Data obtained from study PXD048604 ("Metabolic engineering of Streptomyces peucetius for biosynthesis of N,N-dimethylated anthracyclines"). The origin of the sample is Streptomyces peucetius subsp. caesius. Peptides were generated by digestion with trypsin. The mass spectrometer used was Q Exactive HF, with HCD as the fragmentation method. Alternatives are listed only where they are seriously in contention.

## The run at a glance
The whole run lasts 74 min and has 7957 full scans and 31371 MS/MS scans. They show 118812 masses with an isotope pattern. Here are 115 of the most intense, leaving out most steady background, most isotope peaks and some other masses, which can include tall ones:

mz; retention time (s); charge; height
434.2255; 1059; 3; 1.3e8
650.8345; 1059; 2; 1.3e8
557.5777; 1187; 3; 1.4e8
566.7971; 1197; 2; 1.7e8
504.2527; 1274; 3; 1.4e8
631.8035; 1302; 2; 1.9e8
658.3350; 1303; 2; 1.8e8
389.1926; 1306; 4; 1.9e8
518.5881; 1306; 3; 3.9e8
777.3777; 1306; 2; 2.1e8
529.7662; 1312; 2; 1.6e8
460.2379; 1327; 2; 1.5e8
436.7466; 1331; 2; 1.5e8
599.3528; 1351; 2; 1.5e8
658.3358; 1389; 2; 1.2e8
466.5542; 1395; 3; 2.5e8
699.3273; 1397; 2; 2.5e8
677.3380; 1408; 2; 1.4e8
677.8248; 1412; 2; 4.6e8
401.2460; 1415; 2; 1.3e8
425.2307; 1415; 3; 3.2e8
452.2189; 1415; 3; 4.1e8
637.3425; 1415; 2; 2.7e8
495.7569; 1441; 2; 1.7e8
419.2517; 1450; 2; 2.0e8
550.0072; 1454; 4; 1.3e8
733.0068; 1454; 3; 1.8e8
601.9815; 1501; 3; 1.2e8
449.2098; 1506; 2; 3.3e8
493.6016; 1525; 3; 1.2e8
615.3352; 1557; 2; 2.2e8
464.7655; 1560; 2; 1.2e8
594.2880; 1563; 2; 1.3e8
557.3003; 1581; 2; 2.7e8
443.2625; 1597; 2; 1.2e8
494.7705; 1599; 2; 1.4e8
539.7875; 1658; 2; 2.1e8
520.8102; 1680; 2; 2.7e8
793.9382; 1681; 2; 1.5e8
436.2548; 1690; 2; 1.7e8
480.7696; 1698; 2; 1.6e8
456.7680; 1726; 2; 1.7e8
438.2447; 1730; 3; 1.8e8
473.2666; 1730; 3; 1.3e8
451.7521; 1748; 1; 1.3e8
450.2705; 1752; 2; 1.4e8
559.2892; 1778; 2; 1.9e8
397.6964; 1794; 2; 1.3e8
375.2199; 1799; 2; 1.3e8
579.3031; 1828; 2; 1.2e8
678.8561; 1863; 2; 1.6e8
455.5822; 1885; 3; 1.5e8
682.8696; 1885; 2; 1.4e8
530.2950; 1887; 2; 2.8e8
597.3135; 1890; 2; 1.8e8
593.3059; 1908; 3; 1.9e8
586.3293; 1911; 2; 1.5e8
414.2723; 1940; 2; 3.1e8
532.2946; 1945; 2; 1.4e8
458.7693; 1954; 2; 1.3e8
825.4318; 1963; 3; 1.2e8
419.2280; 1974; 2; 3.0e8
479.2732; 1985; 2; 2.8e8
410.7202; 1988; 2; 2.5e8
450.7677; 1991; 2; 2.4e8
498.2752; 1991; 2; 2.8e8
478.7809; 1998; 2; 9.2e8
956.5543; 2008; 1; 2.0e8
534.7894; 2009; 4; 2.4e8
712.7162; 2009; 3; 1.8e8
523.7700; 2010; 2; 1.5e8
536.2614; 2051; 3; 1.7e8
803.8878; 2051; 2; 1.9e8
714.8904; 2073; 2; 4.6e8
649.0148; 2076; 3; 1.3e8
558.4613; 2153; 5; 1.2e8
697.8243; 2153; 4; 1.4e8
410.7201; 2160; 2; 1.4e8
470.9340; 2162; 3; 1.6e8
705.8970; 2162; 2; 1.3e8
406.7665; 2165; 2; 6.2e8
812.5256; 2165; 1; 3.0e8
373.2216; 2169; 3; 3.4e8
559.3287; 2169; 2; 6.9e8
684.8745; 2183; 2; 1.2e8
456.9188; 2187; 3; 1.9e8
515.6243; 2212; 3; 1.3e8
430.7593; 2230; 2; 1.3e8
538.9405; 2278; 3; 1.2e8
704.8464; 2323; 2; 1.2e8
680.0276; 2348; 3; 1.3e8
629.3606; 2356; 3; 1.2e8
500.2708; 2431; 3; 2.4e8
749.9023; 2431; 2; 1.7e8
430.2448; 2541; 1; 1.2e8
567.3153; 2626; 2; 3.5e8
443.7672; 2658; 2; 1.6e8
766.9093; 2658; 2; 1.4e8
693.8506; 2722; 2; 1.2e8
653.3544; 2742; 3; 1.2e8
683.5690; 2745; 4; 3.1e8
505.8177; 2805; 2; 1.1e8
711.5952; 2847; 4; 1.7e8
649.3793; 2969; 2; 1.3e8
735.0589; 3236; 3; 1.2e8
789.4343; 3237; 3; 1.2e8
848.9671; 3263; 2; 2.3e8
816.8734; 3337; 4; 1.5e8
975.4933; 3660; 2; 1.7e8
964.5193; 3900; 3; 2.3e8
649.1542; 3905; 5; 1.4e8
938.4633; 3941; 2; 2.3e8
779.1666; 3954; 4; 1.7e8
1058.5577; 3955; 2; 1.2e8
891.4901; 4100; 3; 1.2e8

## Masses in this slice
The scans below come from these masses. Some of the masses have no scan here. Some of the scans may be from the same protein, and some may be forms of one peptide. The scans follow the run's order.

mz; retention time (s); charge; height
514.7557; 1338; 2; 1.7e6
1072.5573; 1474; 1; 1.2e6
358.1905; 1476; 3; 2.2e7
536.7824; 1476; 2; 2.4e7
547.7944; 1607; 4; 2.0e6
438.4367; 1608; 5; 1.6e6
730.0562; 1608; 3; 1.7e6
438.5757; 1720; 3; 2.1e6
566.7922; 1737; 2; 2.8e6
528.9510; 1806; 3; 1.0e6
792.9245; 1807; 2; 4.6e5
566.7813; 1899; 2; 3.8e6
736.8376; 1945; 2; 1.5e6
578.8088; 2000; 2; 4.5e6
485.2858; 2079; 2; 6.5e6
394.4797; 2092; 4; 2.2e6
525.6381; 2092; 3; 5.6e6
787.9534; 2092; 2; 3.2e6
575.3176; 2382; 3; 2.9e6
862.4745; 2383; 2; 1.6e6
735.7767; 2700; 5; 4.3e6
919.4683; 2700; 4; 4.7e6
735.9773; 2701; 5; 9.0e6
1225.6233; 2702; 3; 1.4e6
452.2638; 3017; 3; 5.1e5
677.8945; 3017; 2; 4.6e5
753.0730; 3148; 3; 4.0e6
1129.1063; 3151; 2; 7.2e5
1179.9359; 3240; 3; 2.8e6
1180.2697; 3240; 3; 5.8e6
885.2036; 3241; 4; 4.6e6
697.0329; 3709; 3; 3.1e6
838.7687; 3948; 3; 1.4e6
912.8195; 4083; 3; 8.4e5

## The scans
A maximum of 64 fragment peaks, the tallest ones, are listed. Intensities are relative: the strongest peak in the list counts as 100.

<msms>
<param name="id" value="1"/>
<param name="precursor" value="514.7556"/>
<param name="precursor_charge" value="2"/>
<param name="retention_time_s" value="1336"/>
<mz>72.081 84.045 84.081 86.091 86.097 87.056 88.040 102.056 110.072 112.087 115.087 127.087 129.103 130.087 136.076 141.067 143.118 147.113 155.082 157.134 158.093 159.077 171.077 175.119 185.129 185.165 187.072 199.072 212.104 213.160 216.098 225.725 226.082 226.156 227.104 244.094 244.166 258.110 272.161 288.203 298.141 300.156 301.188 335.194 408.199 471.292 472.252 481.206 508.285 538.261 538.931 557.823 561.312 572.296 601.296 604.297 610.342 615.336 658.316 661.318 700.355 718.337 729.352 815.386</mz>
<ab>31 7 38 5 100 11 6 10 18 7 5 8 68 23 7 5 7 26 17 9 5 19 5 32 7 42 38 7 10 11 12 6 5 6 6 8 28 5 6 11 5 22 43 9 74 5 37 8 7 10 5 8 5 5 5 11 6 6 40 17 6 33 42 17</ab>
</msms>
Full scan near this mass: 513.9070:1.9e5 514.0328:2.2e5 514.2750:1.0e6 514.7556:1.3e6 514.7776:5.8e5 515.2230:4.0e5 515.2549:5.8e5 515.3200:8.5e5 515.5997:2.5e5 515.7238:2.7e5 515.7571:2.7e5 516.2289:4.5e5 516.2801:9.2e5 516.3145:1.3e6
Suggested sequence: DALAEGPAER - 95%
Fragment ions:
175.119	y1
472.252	y4
658.316	y6
729.352	y7
187.072	b2
300.156	b3
158.093	y1-17
88.040	a1
159.077	a2
272.161	a3
258.110	int(AEG)
298.141	int(PAE)
84.045	immonium E-18
86.097	immonium L/I
102.056	immonium E
112.087	immonium R-17
Apparently also in the isolation window: VLPGGPGDTSK [z=2] - y1 147.113, b2 213.160, y3 335.194, y6 604.297, y7 661.318, y8 718.337, y9 815.386

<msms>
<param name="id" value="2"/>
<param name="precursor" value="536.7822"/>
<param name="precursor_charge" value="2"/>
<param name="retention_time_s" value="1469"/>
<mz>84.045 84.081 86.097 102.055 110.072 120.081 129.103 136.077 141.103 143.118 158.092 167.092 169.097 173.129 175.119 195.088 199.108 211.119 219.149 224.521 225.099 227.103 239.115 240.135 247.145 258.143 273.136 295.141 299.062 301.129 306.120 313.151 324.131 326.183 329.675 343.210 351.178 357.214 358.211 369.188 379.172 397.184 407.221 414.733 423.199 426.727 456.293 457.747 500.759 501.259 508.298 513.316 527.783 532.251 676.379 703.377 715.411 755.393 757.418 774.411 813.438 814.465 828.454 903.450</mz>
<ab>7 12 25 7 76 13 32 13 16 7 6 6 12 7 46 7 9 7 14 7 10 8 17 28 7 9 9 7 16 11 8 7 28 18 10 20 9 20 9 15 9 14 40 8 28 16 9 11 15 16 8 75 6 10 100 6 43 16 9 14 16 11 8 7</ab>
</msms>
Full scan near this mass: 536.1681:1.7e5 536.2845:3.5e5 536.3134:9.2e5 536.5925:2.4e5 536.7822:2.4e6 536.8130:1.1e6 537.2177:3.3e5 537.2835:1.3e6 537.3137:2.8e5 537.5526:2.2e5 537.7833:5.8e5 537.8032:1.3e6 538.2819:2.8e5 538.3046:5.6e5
Suggested sequence: ASTHYGLPAR - 99%
Fragment ions:
175.119	y1
343.210	y3
456.293	y4
513.316	y5
676.379	y6
813.438	y7
407.221	y7^2+
457.747	y8^2+
501.259	y9^2+
397.184	b4
158.092	y1-17
326.183	y3-17
379.172	b4-18
369.188	a4
141.103	int(PA-28)
169.097	int(PA)
211.119	int(TH-28)
239.115	int(TH)
273.136	int(HY-28)
301.129	int(HY)
86.097	immonium L/I
110.072	immonium H
136.077	immonium Y

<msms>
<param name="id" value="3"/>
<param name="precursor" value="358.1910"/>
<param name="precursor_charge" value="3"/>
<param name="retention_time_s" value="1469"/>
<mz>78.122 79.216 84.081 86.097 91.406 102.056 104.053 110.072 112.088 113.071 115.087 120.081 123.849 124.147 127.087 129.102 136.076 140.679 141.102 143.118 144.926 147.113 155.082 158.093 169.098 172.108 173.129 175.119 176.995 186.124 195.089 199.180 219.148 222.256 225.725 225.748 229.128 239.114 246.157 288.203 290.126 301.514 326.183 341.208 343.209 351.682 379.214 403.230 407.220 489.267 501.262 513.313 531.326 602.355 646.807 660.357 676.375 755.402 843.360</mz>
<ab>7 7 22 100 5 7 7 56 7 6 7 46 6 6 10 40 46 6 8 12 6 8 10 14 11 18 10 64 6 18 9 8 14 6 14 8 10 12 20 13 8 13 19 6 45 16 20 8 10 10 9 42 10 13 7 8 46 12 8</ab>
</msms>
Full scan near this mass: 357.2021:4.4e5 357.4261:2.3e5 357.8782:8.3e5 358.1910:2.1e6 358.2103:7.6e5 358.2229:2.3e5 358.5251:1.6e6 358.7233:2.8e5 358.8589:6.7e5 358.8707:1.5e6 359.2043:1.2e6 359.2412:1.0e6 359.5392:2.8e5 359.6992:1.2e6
The same neutral mass as scan 2, at another charge and at about the same time. Recurring here: that scan's y1, y3, y5, y6, y7^2+ and y9^2+.
Suggested sequence: ASTHYGLPAR - 99%
Fragment ions:
175.119	y1
246.157	y2
343.209	y3
172.108	y3^2+
513.313	y5
676.375	y6
407.220	y7^2+
501.262	y9^2+
158.093	y1-17
229.128	y2-17
326.183	y3-17
141.102	int(PA-28)
169.098	int(PA)
239.114	int(TH)
86.097	immonium L/I
110.072	immonium H
112.088	immonium R-17
136.076	immonium Y

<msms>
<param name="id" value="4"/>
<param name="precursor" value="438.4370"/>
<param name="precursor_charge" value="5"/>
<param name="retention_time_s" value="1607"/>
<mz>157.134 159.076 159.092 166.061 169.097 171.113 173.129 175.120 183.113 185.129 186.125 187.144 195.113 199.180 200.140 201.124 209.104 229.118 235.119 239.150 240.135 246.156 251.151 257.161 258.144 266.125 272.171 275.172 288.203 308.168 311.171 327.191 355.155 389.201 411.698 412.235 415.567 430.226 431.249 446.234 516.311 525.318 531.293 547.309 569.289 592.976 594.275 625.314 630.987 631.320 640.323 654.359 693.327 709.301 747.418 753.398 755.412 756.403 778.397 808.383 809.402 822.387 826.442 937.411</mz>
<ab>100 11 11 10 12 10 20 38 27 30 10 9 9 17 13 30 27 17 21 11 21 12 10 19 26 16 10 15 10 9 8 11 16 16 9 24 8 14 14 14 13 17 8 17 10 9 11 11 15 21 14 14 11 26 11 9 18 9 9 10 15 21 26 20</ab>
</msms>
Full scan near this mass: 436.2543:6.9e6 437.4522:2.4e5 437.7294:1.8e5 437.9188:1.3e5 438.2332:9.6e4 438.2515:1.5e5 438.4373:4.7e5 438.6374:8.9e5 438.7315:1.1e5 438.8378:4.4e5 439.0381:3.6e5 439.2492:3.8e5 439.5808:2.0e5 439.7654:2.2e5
Suggested sequence: ALLDAHRGGDVEKATEIHQK - 90%
Fragment ions:
275.172	y2
412.235	y3
525.318	y4
654.359	y5
755.412	y6
826.442	y7
630.987	y17^3+
185.129	b2
311.171	b6^2+
592.976	b17^3+
257.161	y2-18
258.144	y2-17
157.134	a2
631.320	y17^3+ 13C

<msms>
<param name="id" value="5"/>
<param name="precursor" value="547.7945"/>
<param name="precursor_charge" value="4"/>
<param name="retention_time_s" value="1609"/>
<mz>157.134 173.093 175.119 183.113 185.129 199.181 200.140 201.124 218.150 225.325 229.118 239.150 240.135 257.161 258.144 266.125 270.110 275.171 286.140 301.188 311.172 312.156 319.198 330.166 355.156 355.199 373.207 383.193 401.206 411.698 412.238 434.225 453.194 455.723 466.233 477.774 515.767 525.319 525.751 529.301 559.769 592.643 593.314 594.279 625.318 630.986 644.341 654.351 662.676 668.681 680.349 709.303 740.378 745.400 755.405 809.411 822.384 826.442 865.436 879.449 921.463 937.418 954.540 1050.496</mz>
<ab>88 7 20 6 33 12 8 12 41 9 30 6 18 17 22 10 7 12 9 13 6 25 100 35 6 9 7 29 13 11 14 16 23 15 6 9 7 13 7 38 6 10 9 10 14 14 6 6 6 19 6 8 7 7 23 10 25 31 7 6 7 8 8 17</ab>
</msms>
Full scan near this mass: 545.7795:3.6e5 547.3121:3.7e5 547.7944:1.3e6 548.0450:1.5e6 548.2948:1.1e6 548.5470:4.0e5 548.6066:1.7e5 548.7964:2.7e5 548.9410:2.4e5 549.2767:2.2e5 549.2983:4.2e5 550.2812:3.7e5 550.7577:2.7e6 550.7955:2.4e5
Same neutral mass as scan 4, at another charge and at about the same time. The peaks in common include that scan's b6^2+, y2, y3, y4, y5, y6, y7 and y17^3+.
Suggested sequence: ALLDAHRGGDVEKATEIHQK - 99%
Fragment ions:
275.171	y2
412.238	y3
525.319	y4
654.351	y5
755.405	y6
826.442	y7
954.540	y8
477.774	y8^2+
592.643	y16^3+
630.986	y17^3+
668.681	y18^3+
185.129	b2
311.172	b6^2+
257.161	y2-18
258.144	y2-17
809.411	y7-17
879.449	y16-18^2+
157.134	a2
301.188	int(KAT)

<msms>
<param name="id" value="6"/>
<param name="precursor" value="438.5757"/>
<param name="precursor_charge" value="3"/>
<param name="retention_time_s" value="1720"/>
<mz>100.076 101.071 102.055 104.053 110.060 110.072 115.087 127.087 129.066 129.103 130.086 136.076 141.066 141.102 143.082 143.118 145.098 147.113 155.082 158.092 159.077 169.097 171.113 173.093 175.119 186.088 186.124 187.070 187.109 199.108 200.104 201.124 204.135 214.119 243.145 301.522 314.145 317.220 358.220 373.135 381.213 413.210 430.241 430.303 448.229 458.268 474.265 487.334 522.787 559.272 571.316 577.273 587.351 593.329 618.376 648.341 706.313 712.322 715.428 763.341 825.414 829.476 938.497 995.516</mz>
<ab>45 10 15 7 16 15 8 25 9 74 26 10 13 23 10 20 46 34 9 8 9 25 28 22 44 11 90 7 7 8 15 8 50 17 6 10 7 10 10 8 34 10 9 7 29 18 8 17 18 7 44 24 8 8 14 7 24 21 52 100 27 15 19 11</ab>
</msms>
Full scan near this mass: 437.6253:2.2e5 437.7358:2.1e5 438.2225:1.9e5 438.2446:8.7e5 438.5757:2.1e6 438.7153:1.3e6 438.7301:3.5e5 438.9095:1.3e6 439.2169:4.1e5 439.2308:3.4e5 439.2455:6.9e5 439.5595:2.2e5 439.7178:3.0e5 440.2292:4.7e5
Suggested sequence: ATPEERAELLGK - 99%
Fragment ions:
147.113	y1
204.135	y2
317.220	y3
430.303	y4
458.268	y8^2+
522.787	y9^2+
571.316	y10^2+
381.213	y10^3+
173.093	b2
129.103	y1-18
130.086	y1-17
186.124	y2-18
187.109	y2-17
155.082	b2-18
145.098	a2
102.055	immonium E
Apparently also in the isolation window: LGEESWR [z=2] - b2 171.113, y1 175.119, y3 448.229, y4 577.273, y5 706.313, y6 763.341

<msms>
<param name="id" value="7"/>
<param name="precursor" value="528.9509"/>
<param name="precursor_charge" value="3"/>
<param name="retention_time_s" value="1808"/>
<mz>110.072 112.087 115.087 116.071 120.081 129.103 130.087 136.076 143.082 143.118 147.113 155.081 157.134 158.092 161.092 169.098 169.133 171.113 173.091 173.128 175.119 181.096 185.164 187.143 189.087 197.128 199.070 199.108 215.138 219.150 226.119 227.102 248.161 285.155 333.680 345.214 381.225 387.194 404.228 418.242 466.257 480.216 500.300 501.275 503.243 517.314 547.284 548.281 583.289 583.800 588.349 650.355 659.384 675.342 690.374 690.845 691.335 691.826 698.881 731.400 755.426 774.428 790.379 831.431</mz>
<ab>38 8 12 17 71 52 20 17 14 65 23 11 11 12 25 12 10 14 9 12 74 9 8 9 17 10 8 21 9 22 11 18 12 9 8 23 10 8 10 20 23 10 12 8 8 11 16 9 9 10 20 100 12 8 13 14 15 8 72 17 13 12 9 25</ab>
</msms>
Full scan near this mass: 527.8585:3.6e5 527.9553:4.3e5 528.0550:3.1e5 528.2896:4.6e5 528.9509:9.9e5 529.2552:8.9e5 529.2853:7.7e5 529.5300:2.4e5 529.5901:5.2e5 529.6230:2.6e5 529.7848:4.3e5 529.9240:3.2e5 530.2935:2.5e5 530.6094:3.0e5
Suggested sequence: TSPPVRTDALETAAR - 90%
Fragment ions:
175.119	y1
418.242	y4
547.284	y5
731.400	y7
650.355	y12^2+
698.881	y13^2+
466.257	y13^3+
189.087	b2
158.092	y1-17
690.374	y13-17^2+
161.092	a2
112.087	immonium R-17

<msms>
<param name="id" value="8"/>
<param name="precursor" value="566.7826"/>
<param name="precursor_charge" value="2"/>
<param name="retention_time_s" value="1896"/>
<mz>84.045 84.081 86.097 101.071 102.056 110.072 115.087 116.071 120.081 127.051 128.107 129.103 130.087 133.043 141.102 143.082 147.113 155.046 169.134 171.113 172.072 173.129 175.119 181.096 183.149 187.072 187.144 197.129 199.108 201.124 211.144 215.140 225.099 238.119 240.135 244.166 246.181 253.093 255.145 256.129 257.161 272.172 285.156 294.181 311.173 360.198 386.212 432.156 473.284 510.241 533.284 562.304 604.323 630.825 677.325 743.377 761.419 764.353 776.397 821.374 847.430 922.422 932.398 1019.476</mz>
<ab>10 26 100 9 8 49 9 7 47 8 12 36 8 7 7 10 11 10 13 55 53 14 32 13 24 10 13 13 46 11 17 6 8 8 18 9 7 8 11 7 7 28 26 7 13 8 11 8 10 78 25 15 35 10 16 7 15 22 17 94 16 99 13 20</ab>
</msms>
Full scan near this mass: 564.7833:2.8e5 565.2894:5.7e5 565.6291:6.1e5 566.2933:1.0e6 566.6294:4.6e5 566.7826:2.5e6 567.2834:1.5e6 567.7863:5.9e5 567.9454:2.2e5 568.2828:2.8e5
Suggested sequence: IPTGC[Carbamidomethyl]AFNPR - 99%
Source protein: ABC transporter ATP-binding protein (OGH68_23885, A0ABY6IB22)
Fragment ions:
175.119	y1
272.172	y2
386.212	y3
533.284	y4
604.323	y5
764.353	y6
821.374	y7
922.422	y8
1019.476	y9
510.241	y9^2+
211.144	b2
255.145	y2-17
294.181	b3-18
183.149	a2
171.113	int(PT-28)
181.096	int(PT-18)
199.108	int(PT)
238.119	int(PTG-18)
256.129	int(PTG)
86.097	immonium L/I
120.081	immonium F
133.043	immonium C(cam)
Apparently also in the isolation window: GNLAVDGC[Carbamidomethyl]VVK [z=2] - y1 147.113, b2 172.072, y2 246.181, b3 285.156, y5 562.304, y6 677.325, y7 776.397

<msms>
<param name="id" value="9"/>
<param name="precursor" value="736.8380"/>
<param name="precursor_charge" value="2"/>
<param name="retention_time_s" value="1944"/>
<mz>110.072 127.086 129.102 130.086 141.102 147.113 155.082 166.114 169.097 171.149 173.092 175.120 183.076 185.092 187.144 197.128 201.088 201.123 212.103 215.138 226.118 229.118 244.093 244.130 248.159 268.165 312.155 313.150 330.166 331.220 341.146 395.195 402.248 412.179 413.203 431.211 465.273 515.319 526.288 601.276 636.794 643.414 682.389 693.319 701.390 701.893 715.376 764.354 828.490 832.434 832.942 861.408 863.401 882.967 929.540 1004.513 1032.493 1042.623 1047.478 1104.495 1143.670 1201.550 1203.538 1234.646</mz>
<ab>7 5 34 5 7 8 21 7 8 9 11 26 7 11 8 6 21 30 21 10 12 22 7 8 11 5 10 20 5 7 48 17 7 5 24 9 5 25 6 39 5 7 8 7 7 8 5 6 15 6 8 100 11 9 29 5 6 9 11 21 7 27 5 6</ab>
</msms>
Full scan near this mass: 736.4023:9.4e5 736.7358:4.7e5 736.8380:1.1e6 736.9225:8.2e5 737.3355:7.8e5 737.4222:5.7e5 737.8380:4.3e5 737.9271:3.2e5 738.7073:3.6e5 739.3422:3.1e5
Suggested sequence: EAAPGGEPAC[Carbamidomethyl]MLNR - 99%
Fragment ions:
175.120	y1
402.248	y3
693.319	y5
764.354	y6
861.408	y7
431.211	y7^2+
1047.478	y9
1104.495	y10
1201.550	y11
601.276	y11^2+
636.794	y12^2+
201.088	b2
183.076	b2-18
173.092	a2
244.130	a3
212.103	int(PGG)
226.118	int(APG)
244.093	int(GGE)
341.146	int(PGGE)
Apparently also in the isolation window: DLTTITGQKPAVTK [z=2] - y1 147.113, b2 229.118, y2 248.159, b3 330.166, y5 515.319, y6 643.414, y8 828.490, y9 929.540, y10 1042.623, y11 1143.670

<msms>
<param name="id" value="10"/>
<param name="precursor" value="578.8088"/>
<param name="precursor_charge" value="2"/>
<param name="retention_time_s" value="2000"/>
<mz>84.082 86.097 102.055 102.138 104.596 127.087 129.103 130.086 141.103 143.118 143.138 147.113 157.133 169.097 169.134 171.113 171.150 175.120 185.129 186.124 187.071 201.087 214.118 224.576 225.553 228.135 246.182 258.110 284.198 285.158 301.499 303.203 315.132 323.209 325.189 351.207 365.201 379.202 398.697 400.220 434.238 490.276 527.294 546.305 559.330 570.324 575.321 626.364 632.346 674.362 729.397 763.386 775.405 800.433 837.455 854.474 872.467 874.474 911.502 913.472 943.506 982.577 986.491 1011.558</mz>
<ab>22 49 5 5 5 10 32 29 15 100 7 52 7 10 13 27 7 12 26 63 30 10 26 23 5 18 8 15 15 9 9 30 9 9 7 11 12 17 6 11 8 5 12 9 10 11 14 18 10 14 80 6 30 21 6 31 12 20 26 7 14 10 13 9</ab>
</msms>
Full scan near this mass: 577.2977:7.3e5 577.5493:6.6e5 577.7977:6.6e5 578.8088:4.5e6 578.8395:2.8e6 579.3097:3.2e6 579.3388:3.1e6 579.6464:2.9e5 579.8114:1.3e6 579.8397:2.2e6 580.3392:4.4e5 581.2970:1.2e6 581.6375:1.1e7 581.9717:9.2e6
Suggested sequence: GIGEAPGPVTMK - 99%
Fragment ions:
147.113	y1
379.202	y3
575.321	y5
632.346	y6
729.397	y7
365.201	y7^2+
800.433	y8
986.491	y10
171.113	b2
228.135	b3
129.103	y1-18
130.086	y1-17
143.118	a2
258.110	int(GEA)
84.082	immonium K-17
86.097	immonium L/I
102.055	immonium E

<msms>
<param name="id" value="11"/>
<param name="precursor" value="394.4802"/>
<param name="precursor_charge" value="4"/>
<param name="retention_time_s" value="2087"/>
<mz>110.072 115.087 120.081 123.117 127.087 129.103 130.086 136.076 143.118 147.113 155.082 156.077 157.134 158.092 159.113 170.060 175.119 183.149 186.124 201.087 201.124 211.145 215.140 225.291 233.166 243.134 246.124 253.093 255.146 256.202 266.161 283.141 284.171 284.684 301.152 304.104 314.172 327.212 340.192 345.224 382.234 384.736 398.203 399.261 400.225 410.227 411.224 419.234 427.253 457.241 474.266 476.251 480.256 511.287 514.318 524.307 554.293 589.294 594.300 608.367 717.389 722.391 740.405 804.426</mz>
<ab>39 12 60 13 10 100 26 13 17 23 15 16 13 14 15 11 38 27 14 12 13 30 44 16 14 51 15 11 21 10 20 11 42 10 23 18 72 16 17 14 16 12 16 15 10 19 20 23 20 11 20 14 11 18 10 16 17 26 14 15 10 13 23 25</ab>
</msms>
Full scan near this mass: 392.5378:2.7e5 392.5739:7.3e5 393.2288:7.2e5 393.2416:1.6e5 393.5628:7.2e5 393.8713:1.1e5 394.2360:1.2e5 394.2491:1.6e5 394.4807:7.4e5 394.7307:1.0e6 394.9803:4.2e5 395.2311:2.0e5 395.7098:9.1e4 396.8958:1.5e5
Suggested sequence: LEALPLTPGGKVDHK - 99%
Fragment ions:
147.113	y1
284.171	y2
740.405	y7
419.234	y8^2+
243.134	b2
314.172	b3
427.253	b4
524.307	b5
129.103	y1-18
130.086	y1-17
266.161	y2-18
480.256	y4-18
722.391	y7-18
410.227	y8-18^2+
215.140	a2
399.261	a4
411.224	int(EALP)
554.293	int(PGGKVD)
110.072	immonium H

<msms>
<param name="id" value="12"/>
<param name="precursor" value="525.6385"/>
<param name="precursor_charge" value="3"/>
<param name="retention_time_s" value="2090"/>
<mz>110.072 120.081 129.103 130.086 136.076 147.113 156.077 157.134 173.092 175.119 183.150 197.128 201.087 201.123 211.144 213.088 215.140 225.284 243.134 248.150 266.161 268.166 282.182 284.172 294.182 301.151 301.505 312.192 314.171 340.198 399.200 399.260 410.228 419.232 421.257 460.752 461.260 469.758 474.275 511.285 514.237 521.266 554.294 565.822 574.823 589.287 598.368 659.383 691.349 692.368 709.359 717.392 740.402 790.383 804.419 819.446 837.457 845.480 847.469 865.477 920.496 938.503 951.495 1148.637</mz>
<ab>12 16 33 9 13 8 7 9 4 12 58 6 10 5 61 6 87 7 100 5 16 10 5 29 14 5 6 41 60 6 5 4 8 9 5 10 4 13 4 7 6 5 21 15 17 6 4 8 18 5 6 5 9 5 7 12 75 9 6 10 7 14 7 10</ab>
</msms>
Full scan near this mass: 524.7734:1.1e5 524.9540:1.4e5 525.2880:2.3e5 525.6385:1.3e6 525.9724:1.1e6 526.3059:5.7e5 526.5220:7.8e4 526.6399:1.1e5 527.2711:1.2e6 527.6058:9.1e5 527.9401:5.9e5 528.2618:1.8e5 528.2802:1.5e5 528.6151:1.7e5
The same neutral mass as scan 11, at another charge and at about the same time. Recurring here: scan 11's b2, b3, y1, y2, y7 and y8^2+.
Suggested sequence: LEALPLTPGGKVDHK - 99%
Fragment ions:
147.113	y1
284.172	y2
399.200	y3
740.402	y7
837.457	y8
419.232	y8^2+
938.503	y9
469.758	y9^2+
1148.637	y11
574.823	y11^2+
243.134	b2
314.171	b3
129.103	y1-18
130.086	y1-17
266.161	y2-18
819.446	y8-18
410.228	y8-18^2+
920.496	y9-18
460.752	y9-18^2+
565.822	y11-18^2+
215.140	a2
173.092	int(EA-28)
183.150	int(LP-28)
201.087	int(EA)
211.144	int(LP)
282.182	int(ALP)
294.182	int(PLT-18)
312.192	int(PLT)
340.198	int(PGGK)
554.294	int(PGGKVD)
110.072	immonium H

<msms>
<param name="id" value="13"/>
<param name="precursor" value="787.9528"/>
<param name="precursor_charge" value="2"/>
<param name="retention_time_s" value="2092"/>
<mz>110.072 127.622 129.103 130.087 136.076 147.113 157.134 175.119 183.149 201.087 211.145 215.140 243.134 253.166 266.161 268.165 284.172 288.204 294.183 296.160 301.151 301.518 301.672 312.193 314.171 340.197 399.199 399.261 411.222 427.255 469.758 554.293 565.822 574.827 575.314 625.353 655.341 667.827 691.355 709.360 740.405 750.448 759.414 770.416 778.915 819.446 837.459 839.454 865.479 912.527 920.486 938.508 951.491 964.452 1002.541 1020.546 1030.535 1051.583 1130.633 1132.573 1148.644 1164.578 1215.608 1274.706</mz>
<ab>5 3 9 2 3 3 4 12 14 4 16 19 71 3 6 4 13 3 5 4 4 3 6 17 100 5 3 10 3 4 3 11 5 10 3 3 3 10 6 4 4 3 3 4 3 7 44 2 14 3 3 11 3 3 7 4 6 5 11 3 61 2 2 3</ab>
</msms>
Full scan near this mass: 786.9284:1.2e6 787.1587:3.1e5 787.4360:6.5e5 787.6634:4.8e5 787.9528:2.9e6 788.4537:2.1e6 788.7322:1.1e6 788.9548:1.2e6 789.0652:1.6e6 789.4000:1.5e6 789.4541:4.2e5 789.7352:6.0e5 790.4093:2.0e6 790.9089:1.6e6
Same neutral mass as scan 11, at another charge and at about the same time. Recurring here: that scan's b2, b3, b4, y1, y2 and y7.
Suggested sequence: LEALPLTPGGKVDHK - 99%
Fragment ions:
147.113	y1
284.172	y2
399.199	y3
740.405	y7
837.459	y8
938.508	y9
469.758	y9^2+
1051.583	y10
1148.644	y11
574.827	y11^2+
243.134	b2
314.171	b3
427.255	b4
129.103	y1-18
130.087	y1-17
266.161	y2-18
819.446	y8-18
1130.633	y11-18
565.822	y11-18^2+
296.160	b3-18
1274.706	b13-17
215.140	a2
399.261	a4
183.149	int(LP-28)
201.087	int(EA)
211.145	int(LP)
294.183	int(PLT-18)
312.193	int(PLT)
340.197	int(PGGK)
411.222	int(EALP)
554.293	int(PGGKVD)
110.072	immonium H

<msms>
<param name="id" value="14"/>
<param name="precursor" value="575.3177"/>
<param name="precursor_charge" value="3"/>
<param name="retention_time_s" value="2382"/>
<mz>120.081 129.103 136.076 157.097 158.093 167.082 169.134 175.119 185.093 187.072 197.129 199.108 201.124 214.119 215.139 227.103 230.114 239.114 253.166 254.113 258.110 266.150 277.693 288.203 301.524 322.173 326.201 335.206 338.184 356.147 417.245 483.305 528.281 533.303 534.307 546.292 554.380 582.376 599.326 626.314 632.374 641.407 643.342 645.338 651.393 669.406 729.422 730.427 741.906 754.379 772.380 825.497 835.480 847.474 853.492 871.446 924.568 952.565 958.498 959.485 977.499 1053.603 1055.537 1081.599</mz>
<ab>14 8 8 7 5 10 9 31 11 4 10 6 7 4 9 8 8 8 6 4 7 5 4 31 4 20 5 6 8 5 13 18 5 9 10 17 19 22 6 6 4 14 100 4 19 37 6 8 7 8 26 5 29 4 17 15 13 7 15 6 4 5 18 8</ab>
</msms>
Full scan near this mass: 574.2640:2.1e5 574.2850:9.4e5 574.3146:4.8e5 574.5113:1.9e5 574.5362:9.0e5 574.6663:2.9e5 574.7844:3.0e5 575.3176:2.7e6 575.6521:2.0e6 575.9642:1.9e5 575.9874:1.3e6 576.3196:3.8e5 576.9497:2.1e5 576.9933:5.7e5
Suggested sequence: LRVNVSPSVEPEELR - 99%
Fragment ions:
175.119	y1
288.203	y2
417.245	y3
546.292	y4
643.342	y5
322.173	y5^2+
772.380	y6
871.446	y7
958.498	y8
1055.537	y9
528.281	y9^2+
483.305	b4
582.376	b5
669.406	b6
335.206	b6^2+
853.492	b8
952.565	b9
1081.599	b10
158.093	y1-17
626.314	y5-17
754.379	y6-18
253.166	b2-17
651.393	b6-18
326.201	b6-18^2+
835.480	b8-18
645.338	b12-18^2+
554.380	a5
641.407	a6
825.497	a8
924.568	a9
1053.603	a10
157.097	int(SP-28)
167.082	int(SP-18)
185.093	int(SP)
199.108	int(EP-28)
214.119	int(VN)
227.103	int(EP)
356.147	int(EPE)

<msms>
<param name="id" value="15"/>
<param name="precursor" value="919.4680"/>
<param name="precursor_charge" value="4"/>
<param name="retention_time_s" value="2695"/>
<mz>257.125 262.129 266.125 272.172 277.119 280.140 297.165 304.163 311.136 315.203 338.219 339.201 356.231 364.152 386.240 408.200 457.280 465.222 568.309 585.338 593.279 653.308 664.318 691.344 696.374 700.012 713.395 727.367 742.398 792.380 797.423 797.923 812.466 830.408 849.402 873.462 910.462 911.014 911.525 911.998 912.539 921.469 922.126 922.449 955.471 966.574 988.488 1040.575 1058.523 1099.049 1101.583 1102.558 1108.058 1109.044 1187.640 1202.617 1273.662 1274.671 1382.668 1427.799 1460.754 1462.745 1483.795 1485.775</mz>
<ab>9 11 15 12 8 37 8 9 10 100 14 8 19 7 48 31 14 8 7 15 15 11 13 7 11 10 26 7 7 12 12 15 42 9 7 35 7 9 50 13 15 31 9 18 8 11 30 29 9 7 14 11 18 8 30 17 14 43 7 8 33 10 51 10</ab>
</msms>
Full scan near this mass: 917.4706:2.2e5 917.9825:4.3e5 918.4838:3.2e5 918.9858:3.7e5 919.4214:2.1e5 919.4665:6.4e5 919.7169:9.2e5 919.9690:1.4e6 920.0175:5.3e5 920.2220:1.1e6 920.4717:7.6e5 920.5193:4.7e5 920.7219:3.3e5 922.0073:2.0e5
Suggested sequence: AAHQGGAAQGGGGERPKPAATGSTVWSFEVVQQAAPKA - 99%
Fragment ions:
315.203	y3
386.240	y4
457.280	y5
585.338	y6
713.395	y7
812.466	y8
911.525	y9
1040.575	y10
1187.640	y11
1274.671	y12
1460.754	y13
280.140	b3
408.200	b4
465.222	b5
593.279	b7
664.318	b8
792.380	b9
849.402	b10
653.308	b15^2+
1058.523	b24^2+
1108.058	b25^2+
1382.668	b29^2+
568.309	y6-17
696.374	y7-17
262.129	b3-18
955.471	b22-18^2+
1099.049	b25-18^2+
257.125	int(QQ)
266.125	int(HQ)
277.119	int(FE)
364.152	int(SFE)

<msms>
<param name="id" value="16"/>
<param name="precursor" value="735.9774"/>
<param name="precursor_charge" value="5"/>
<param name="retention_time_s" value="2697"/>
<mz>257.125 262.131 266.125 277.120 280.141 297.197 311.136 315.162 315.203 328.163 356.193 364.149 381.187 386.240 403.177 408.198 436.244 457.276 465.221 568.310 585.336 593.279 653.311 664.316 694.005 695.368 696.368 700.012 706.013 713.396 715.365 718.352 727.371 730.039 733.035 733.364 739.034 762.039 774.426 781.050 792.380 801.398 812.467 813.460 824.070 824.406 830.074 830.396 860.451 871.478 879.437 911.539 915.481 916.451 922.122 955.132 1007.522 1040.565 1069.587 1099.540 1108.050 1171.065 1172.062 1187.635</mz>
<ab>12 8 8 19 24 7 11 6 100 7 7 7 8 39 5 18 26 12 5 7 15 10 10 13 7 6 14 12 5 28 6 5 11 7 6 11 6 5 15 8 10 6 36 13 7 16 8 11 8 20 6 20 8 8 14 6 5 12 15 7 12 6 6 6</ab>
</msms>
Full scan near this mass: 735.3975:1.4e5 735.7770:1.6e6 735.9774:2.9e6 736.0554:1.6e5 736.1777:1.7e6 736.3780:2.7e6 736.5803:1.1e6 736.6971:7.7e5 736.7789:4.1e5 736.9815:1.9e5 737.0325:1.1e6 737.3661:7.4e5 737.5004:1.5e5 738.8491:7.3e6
Suggested sequence: AAHQGGAAQGGGGERPKPAATGSTVWSFEVVQQAAPKA picked at isotope +1 - 90%
Fragment ions:
315.203	y3
386.240	y4
457.276	y5
585.336	y6
713.396	y7
812.467	y8
911.539	y9
1040.565	y10
1187.635	y11
280.141	b3
408.198	b4
465.221	b5
593.279	b7
664.316	b8
792.380	b9
653.311	b15^2+
706.013	b24^3+
1108.050	b25^2+
739.034	b25^3+
830.074	b27^3+
922.122	b29^3+
955.132	b30^3+
568.310	y6-17
696.368	y7-17
262.131	b3-18
1099.540	b25-17^2+
257.125	int(QQ)
266.125	int(HQ)
277.120	int(FE)
328.163	int(QQA)
356.193	int(VQQ)
364.149	int(SFE)

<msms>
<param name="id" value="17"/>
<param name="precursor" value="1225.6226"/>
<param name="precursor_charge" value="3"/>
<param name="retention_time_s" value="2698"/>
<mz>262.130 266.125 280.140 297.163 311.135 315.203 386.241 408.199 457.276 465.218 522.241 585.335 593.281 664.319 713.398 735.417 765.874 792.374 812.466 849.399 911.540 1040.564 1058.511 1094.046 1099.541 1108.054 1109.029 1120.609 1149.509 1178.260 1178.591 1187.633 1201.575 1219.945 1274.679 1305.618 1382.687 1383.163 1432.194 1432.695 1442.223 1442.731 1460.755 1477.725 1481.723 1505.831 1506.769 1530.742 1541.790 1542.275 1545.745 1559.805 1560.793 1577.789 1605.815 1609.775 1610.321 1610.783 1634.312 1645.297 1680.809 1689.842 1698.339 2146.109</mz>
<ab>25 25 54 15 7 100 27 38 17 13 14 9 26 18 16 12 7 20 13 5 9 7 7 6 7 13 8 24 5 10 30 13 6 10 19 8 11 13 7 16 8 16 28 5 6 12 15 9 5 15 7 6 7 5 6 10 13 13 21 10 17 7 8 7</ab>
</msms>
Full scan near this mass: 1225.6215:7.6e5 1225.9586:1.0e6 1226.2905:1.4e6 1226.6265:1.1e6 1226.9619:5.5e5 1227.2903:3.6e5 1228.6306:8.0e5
Same neutral mass as scan 15, in a different charge state and at about the same time. Recurring here: scan 15's y6, y7, y8, y9, y10, y11, y12 and y13.
Suggested sequence: AAHQGGAAQGGGGERPKPAATGSTVWSFEVVQQAAPKA - 99%
Fragment ions:
315.203	y3
386.241	y4
457.276	y5
585.335	y6
713.398	y7
812.466	y8
911.540	y9
1040.564	y10
1187.633	y11
1274.679	y12
1460.755	y13
1559.805	y14
1442.223	y29^2+
1541.790	y31^2+
1605.815	y33^2+
1634.312	y34^2+
1698.339	y35^2+
1178.260	y36^3+
280.140	b3
408.199	b4
465.218	b5
522.241	b6
593.281	b7
664.319	b8
792.374	b9
849.399	b10
1149.509	b14
1305.618	b15
1530.742	b17
765.874	b17^2+
1058.511	b24^2+
1108.054	b25^2+
1382.687	b29^2+
1432.194	b30^2+
1481.723	b31^2+
1545.745	b32^2+
1609.775	b33^2+
1645.297	b34^2+
1680.809	b35^2+
1442.731	y13-18
1689.842	y35-17^2+
262.130	b3-18
1610.783	b18-17
1099.541	b25-17^2+
1219.945	precursor-17^3+
266.125	int(HQ)
1178.591	y36^3+ 13C
1432.695	b30^2+ 13C

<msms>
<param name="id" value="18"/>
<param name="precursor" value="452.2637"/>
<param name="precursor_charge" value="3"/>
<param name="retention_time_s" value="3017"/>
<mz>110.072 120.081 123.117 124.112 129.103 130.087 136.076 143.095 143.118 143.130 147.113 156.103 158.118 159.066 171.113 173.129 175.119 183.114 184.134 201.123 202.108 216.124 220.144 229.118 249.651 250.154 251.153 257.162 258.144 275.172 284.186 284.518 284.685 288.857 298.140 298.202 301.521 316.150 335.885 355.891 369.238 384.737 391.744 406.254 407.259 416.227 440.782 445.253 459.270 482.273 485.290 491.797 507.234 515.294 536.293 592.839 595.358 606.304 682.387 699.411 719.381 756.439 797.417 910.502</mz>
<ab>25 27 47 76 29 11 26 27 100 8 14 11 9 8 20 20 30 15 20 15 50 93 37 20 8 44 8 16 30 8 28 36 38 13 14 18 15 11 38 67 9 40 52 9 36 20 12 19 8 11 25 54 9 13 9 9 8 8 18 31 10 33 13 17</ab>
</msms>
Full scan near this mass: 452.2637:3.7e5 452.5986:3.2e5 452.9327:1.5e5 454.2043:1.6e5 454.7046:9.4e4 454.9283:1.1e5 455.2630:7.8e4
Suggested sequence: GLLDSIPRLDQK - 90%
Source protein: ABC transporter ATP-binding protein (OGH68_23885, A0ABY6IB22)
Fragment ions:
147.113	y1
275.172	y2
756.439	y6
536.293	y9^2+
592.839	y10^2+
171.113	b2
129.103	y1-18
130.087	y1-17
257.162	y2-18
258.144	y2-17
143.118	a2

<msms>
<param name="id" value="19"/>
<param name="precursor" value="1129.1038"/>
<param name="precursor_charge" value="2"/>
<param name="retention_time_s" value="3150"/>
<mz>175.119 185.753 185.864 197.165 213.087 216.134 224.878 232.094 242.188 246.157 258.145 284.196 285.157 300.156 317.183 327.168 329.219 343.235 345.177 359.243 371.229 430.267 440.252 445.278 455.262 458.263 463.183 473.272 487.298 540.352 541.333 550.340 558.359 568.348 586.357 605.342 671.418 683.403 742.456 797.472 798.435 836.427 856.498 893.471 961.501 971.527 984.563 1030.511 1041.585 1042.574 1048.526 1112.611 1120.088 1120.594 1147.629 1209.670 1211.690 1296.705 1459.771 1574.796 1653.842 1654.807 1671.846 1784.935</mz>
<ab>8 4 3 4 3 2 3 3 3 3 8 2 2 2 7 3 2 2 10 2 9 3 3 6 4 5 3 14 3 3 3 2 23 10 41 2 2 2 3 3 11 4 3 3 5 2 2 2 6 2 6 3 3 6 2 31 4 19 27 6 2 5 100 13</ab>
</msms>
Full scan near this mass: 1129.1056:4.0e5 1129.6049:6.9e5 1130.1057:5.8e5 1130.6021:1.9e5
Suggested sequence: KSSGLLPDYSPAGQNALAQLAR - 99%
Fragment ions:
175.119	y1
246.157	y2
359.243	y3
487.298	y4
671.418	y6
742.456	y7
856.498	y8
984.563	y9
1041.585	y10
1112.611	y11
1209.670	y12
605.342	y12^2+
1296.705	y13
1459.771	y14
1574.796	y15
1671.846	y16
836.427	y16^2+
1784.935	y17
216.134	b2
473.272	b5
586.357	b6
683.403	b7
798.435	b8
961.501	b9
1048.526	b10
1653.842	y16-18
1654.807	y16-17
285.157	b3-18
455.262	b5-18
568.348	b6-18
1030.511	b10-18
445.278	a5
558.359	a6
1120.088	precursor-18^2+
1120.594	precursor-17^2+
213.087	int(PD)
232.094	int(SSG)
258.145	int(SGL)
284.196	int(GLL)
345.177	int(SSGL)
371.229	int(SGLL)
463.183	int(PDYS)

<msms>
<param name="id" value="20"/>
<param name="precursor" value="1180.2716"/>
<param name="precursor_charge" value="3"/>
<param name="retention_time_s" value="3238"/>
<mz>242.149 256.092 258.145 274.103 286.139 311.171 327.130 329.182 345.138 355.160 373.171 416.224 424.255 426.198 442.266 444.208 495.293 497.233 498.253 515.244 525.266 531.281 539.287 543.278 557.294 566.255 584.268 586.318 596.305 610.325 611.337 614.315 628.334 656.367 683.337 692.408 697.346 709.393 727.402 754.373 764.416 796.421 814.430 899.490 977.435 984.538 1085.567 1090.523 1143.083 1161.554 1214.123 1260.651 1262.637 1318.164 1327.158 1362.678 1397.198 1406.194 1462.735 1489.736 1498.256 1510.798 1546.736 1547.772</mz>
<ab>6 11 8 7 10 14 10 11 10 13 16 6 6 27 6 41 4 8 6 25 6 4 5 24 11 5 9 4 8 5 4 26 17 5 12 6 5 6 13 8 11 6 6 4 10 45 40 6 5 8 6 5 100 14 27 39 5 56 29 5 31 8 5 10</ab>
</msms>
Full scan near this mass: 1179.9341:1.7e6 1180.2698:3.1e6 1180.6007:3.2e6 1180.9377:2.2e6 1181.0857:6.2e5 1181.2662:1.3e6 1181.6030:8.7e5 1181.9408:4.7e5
Suggested sequence: AVDSAVALSAEPAADSDAVAAGAPGLPGREEVFATVR picked at isotope +1 - 99%
Fragment ions:
692.408	y6
1260.651	y11
764.416	y14^2+
899.490	y18^2+
984.538	y20^2+
1085.567	y22^2+
1143.083	y23^2+
1214.123	y25^2+
1262.637	y26^2+
1327.158	y27^2+
1362.678	y28^2+
1406.194	y29^2+
1462.735	y30^2+
1498.256	y31^2+
1547.772	y32^2+
286.139	b3
373.171	b4
444.208	b5
543.278	b6
614.315	b7
727.402	b8
814.430	b9
1546.736	b33^2+
1510.798	y14-17
1318.164	y27-18^2+
1397.198	y29-18^2+
1489.736	y31-17^2+
355.160	b4-18
426.198	b5-18
525.266	b6-18
596.305	b7-18
709.393	b8-18
796.421	b9-18
258.145	a3
586.318	a7
242.149	int(AVA)
256.092	int(DSA-18)
274.103	int(DSA)
329.182	int(SAVA)
345.138	int(AADS)

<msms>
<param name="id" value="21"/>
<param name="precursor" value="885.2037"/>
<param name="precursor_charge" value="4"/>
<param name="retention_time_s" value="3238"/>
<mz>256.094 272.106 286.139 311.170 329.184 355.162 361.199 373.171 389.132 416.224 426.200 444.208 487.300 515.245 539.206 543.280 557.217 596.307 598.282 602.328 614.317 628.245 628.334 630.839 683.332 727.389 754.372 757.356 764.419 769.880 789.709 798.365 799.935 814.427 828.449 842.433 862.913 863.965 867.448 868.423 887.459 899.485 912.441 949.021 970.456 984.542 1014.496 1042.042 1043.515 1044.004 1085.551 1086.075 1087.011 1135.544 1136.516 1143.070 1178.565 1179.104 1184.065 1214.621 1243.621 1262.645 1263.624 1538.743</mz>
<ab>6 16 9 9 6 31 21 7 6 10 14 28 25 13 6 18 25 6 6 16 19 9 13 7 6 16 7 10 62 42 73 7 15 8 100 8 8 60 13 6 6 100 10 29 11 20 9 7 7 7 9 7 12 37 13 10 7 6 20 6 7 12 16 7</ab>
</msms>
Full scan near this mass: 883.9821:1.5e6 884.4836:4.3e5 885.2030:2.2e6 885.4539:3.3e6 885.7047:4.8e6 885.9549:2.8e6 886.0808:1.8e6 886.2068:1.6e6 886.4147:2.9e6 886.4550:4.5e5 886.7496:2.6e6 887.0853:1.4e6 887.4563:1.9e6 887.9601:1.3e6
Suggested sequence: AVDSAVALSAEPAADSDAVAAGAPGLPGREEVFATVR - 98%
Fragment ions:
630.839	y11^2+
764.419	y14^2+
799.935	y15^2+
828.449	y16^2+
863.965	y17^2+
899.485	y18^2+
949.021	y19^2+
984.542	y20^2+
1042.042	y21^2+
1085.551	y22^2+
1143.070	y23^2+
1262.645	y26^2+
286.139	b3
373.171	b4
444.208	b5
543.280	b6
614.317	b7
727.389	b8
814.427	b9
1014.496	b11
1243.621	y11-17
355.162	b4-18
426.200	b5-18
596.307	b7-18
867.448	b10-18
329.184	int(SAVA)
389.132	int(ADSD)
557.217	int(PAADSD)

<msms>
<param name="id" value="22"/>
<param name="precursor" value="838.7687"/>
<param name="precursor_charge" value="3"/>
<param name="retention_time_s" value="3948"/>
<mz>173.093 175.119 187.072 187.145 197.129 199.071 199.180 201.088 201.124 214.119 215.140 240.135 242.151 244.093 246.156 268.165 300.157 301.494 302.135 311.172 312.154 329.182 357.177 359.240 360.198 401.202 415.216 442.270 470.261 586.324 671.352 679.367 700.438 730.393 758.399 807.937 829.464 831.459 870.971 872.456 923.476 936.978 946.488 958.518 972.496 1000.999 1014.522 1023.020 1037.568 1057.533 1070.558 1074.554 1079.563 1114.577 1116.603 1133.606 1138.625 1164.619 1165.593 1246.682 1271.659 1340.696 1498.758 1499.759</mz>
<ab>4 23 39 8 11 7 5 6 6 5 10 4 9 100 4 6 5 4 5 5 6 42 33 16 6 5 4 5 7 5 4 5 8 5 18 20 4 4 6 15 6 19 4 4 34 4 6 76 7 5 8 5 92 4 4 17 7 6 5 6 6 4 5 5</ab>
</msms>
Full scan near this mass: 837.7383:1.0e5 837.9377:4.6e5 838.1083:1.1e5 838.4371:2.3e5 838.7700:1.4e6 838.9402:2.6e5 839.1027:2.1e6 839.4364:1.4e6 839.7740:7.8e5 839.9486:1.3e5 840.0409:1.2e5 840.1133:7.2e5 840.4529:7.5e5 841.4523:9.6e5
Suggested sequence: DAGILTAEEVGTWGREEVLELAR - 99%
Source protein: Decarboxylase (OGH68_12830, A0ABY6I5K1)
Fragment ions:
175.119	y1
246.156	y2
359.240	y3
700.438	y6
958.518	y8
586.324	y10^2+
679.367	y11^2+
758.399	y13^2+
807.937	y14^2+
872.456	y15^2+
936.978	y16^2+
972.496	y17^2+
1023.020	y18^2+
1079.563	y19^2+
1164.619	y21^2+
187.072	b2
244.093	b3
357.177	b4
470.261	b5
1340.696	y11-17
1498.758	y13-17
1070.558	y19-18^2+
329.182	a4
442.270	a5
173.093	int(TA)
187.145	int(LT-28)
197.129	int(LT-18)
201.088	int(AE)
215.140	int(LT)
242.151	int(AGI)
302.135	int(TAE)
415.216	int(LTAE)
1499.759	y13-17 13C

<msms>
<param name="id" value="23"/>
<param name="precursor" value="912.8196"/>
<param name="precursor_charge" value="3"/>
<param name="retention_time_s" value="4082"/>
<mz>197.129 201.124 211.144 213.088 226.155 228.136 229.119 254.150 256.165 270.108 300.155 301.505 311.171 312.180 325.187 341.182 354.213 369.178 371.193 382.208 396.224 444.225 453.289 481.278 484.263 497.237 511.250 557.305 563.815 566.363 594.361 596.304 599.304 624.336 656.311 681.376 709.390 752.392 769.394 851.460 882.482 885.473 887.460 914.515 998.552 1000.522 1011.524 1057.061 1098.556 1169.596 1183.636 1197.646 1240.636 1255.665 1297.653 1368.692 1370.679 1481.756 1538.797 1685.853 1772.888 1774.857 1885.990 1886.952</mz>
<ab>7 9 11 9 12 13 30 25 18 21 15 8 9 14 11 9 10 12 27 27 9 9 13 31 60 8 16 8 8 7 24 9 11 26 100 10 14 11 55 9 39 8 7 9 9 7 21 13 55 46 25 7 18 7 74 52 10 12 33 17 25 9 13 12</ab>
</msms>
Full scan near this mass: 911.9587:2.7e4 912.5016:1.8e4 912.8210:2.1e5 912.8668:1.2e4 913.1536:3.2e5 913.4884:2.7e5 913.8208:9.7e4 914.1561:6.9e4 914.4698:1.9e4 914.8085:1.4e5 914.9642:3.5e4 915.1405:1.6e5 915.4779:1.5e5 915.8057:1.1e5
Suggested sequence: AAIDPGVGAVLSFGLAGAASELLGDTAHR - 99%
Fragment ions:
312.180	y2
484.263	y4
656.311	y6
769.394	y7
882.482	y8
1011.524	y9
1098.556	y10
1169.596	y11
1240.636	y12
1297.653	y13
1368.692	y14
1481.756	y15
1538.797	y16
1685.853	y17
1772.888	y18
1885.990	y19
1057.061	y22^2+
1183.636	y25^2+
256.165	b3
371.193	b4
624.336	b7
752.392	b9
851.460	b10
1255.665	b14
201.124	int(LS)
213.088	int(DP)
228.136	int(VGA)
229.119	int(ID)
254.150	int(PGV)
270.108	int(DPG)
300.155	int(AID)
311.171	int(PGVG)
369.178	int(DPGV)
382.208	int(PGVGA)
481.278	int(PGVGAV)

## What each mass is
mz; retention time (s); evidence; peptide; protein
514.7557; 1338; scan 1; DALAEGPAER; -
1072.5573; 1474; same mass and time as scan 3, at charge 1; ASTHYGLPAR; -
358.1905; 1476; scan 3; ASTHYGLPAR; -
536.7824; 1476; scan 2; ASTHYGLPAR; -
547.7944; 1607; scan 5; ALLDAHRGGDVEKATEIHQK; -
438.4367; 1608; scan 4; ALLDAHRGGDVEKATEIHQK; -
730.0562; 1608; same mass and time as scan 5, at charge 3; ALLDAHRGGDVEKATEIHQK; -
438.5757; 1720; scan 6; ATPEERAELLGK; -
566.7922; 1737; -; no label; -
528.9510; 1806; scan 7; TSPPVRTDALETAAR; -
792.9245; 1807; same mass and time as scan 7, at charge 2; TSPPVRTDALETAAR; -
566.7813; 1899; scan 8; IPTGC[Carbamidomethyl]AFNPR; ABC transporter ATP-binding protein (A0ABY6IB22)
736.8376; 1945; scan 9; EAAPGGEPAC[Carbamidomethyl]MLNR; -
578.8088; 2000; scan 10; GIGEAPGPVTMK; -
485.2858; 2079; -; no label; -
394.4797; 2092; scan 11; LEALPLTPGGKVDHK; -
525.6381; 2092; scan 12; LEALPLTPGGKVDHK; -
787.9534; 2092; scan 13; LEALPLTPGGKVDHK; -
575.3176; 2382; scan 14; LRVNVSPSVEPEELR; -
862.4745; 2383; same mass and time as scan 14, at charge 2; LRVNVSPSVEPEELR; -
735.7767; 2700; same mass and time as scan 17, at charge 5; AAHQGGAAQGGGGERPKPAATGSTVWSFEVVQQAAPKA; -
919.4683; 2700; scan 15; AAHQGGAAQGGGGERPKPAATGSTVWSFEVVQQAAPKA; -
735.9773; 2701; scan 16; AAHQGGAAQGGGGERPKPAATGSTVWSFEVVQQAAPKA picked at isotope +1; -
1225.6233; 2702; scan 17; AAHQGGAAQGGGGERPKPAATGSTVWSFEVVQQAAPKA; -
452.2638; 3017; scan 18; GLLDSIPRLDQK; ABC transporter ATP-binding protein (A0ABY6IB22)
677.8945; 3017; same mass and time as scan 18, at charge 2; GLLDSIPRLDQK; ABC transporter ATP-binding protein (A0ABY6IB22)
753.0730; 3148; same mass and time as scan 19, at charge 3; KSSGLLPDYSPAGQNALAQLAR; -
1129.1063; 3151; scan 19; KSSGLLPDYSPAGQNALAQLAR; -
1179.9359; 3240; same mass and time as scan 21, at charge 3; AVDSAVALSAEPAADSDAVAAGAPGLPGREEVFATVR; -
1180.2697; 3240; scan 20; AVDSAVALSAEPAADSDAVAAGAPGLPGREEVFATVR picked at isotope +1; -
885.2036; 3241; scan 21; AVDSAVALSAEPAADSDAVAAGAPGLPGREEVFATVR; -
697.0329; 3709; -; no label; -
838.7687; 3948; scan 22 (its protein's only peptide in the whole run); DAGILTAEEVGTWGREEVLELAR; Decarboxylase (A0ABY6I5K1) (rests on one peptide)
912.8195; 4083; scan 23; AAIDPGVGAVLSFGLAGAASELLGDTAHR; -

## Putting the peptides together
- Scans 8 and 18: 2 peptides of ABC transporter ATP-binding protein (OGH68_23885, A0ABY6IB22). These scans cover residues 273-284 and 301-310 of its 352 residues.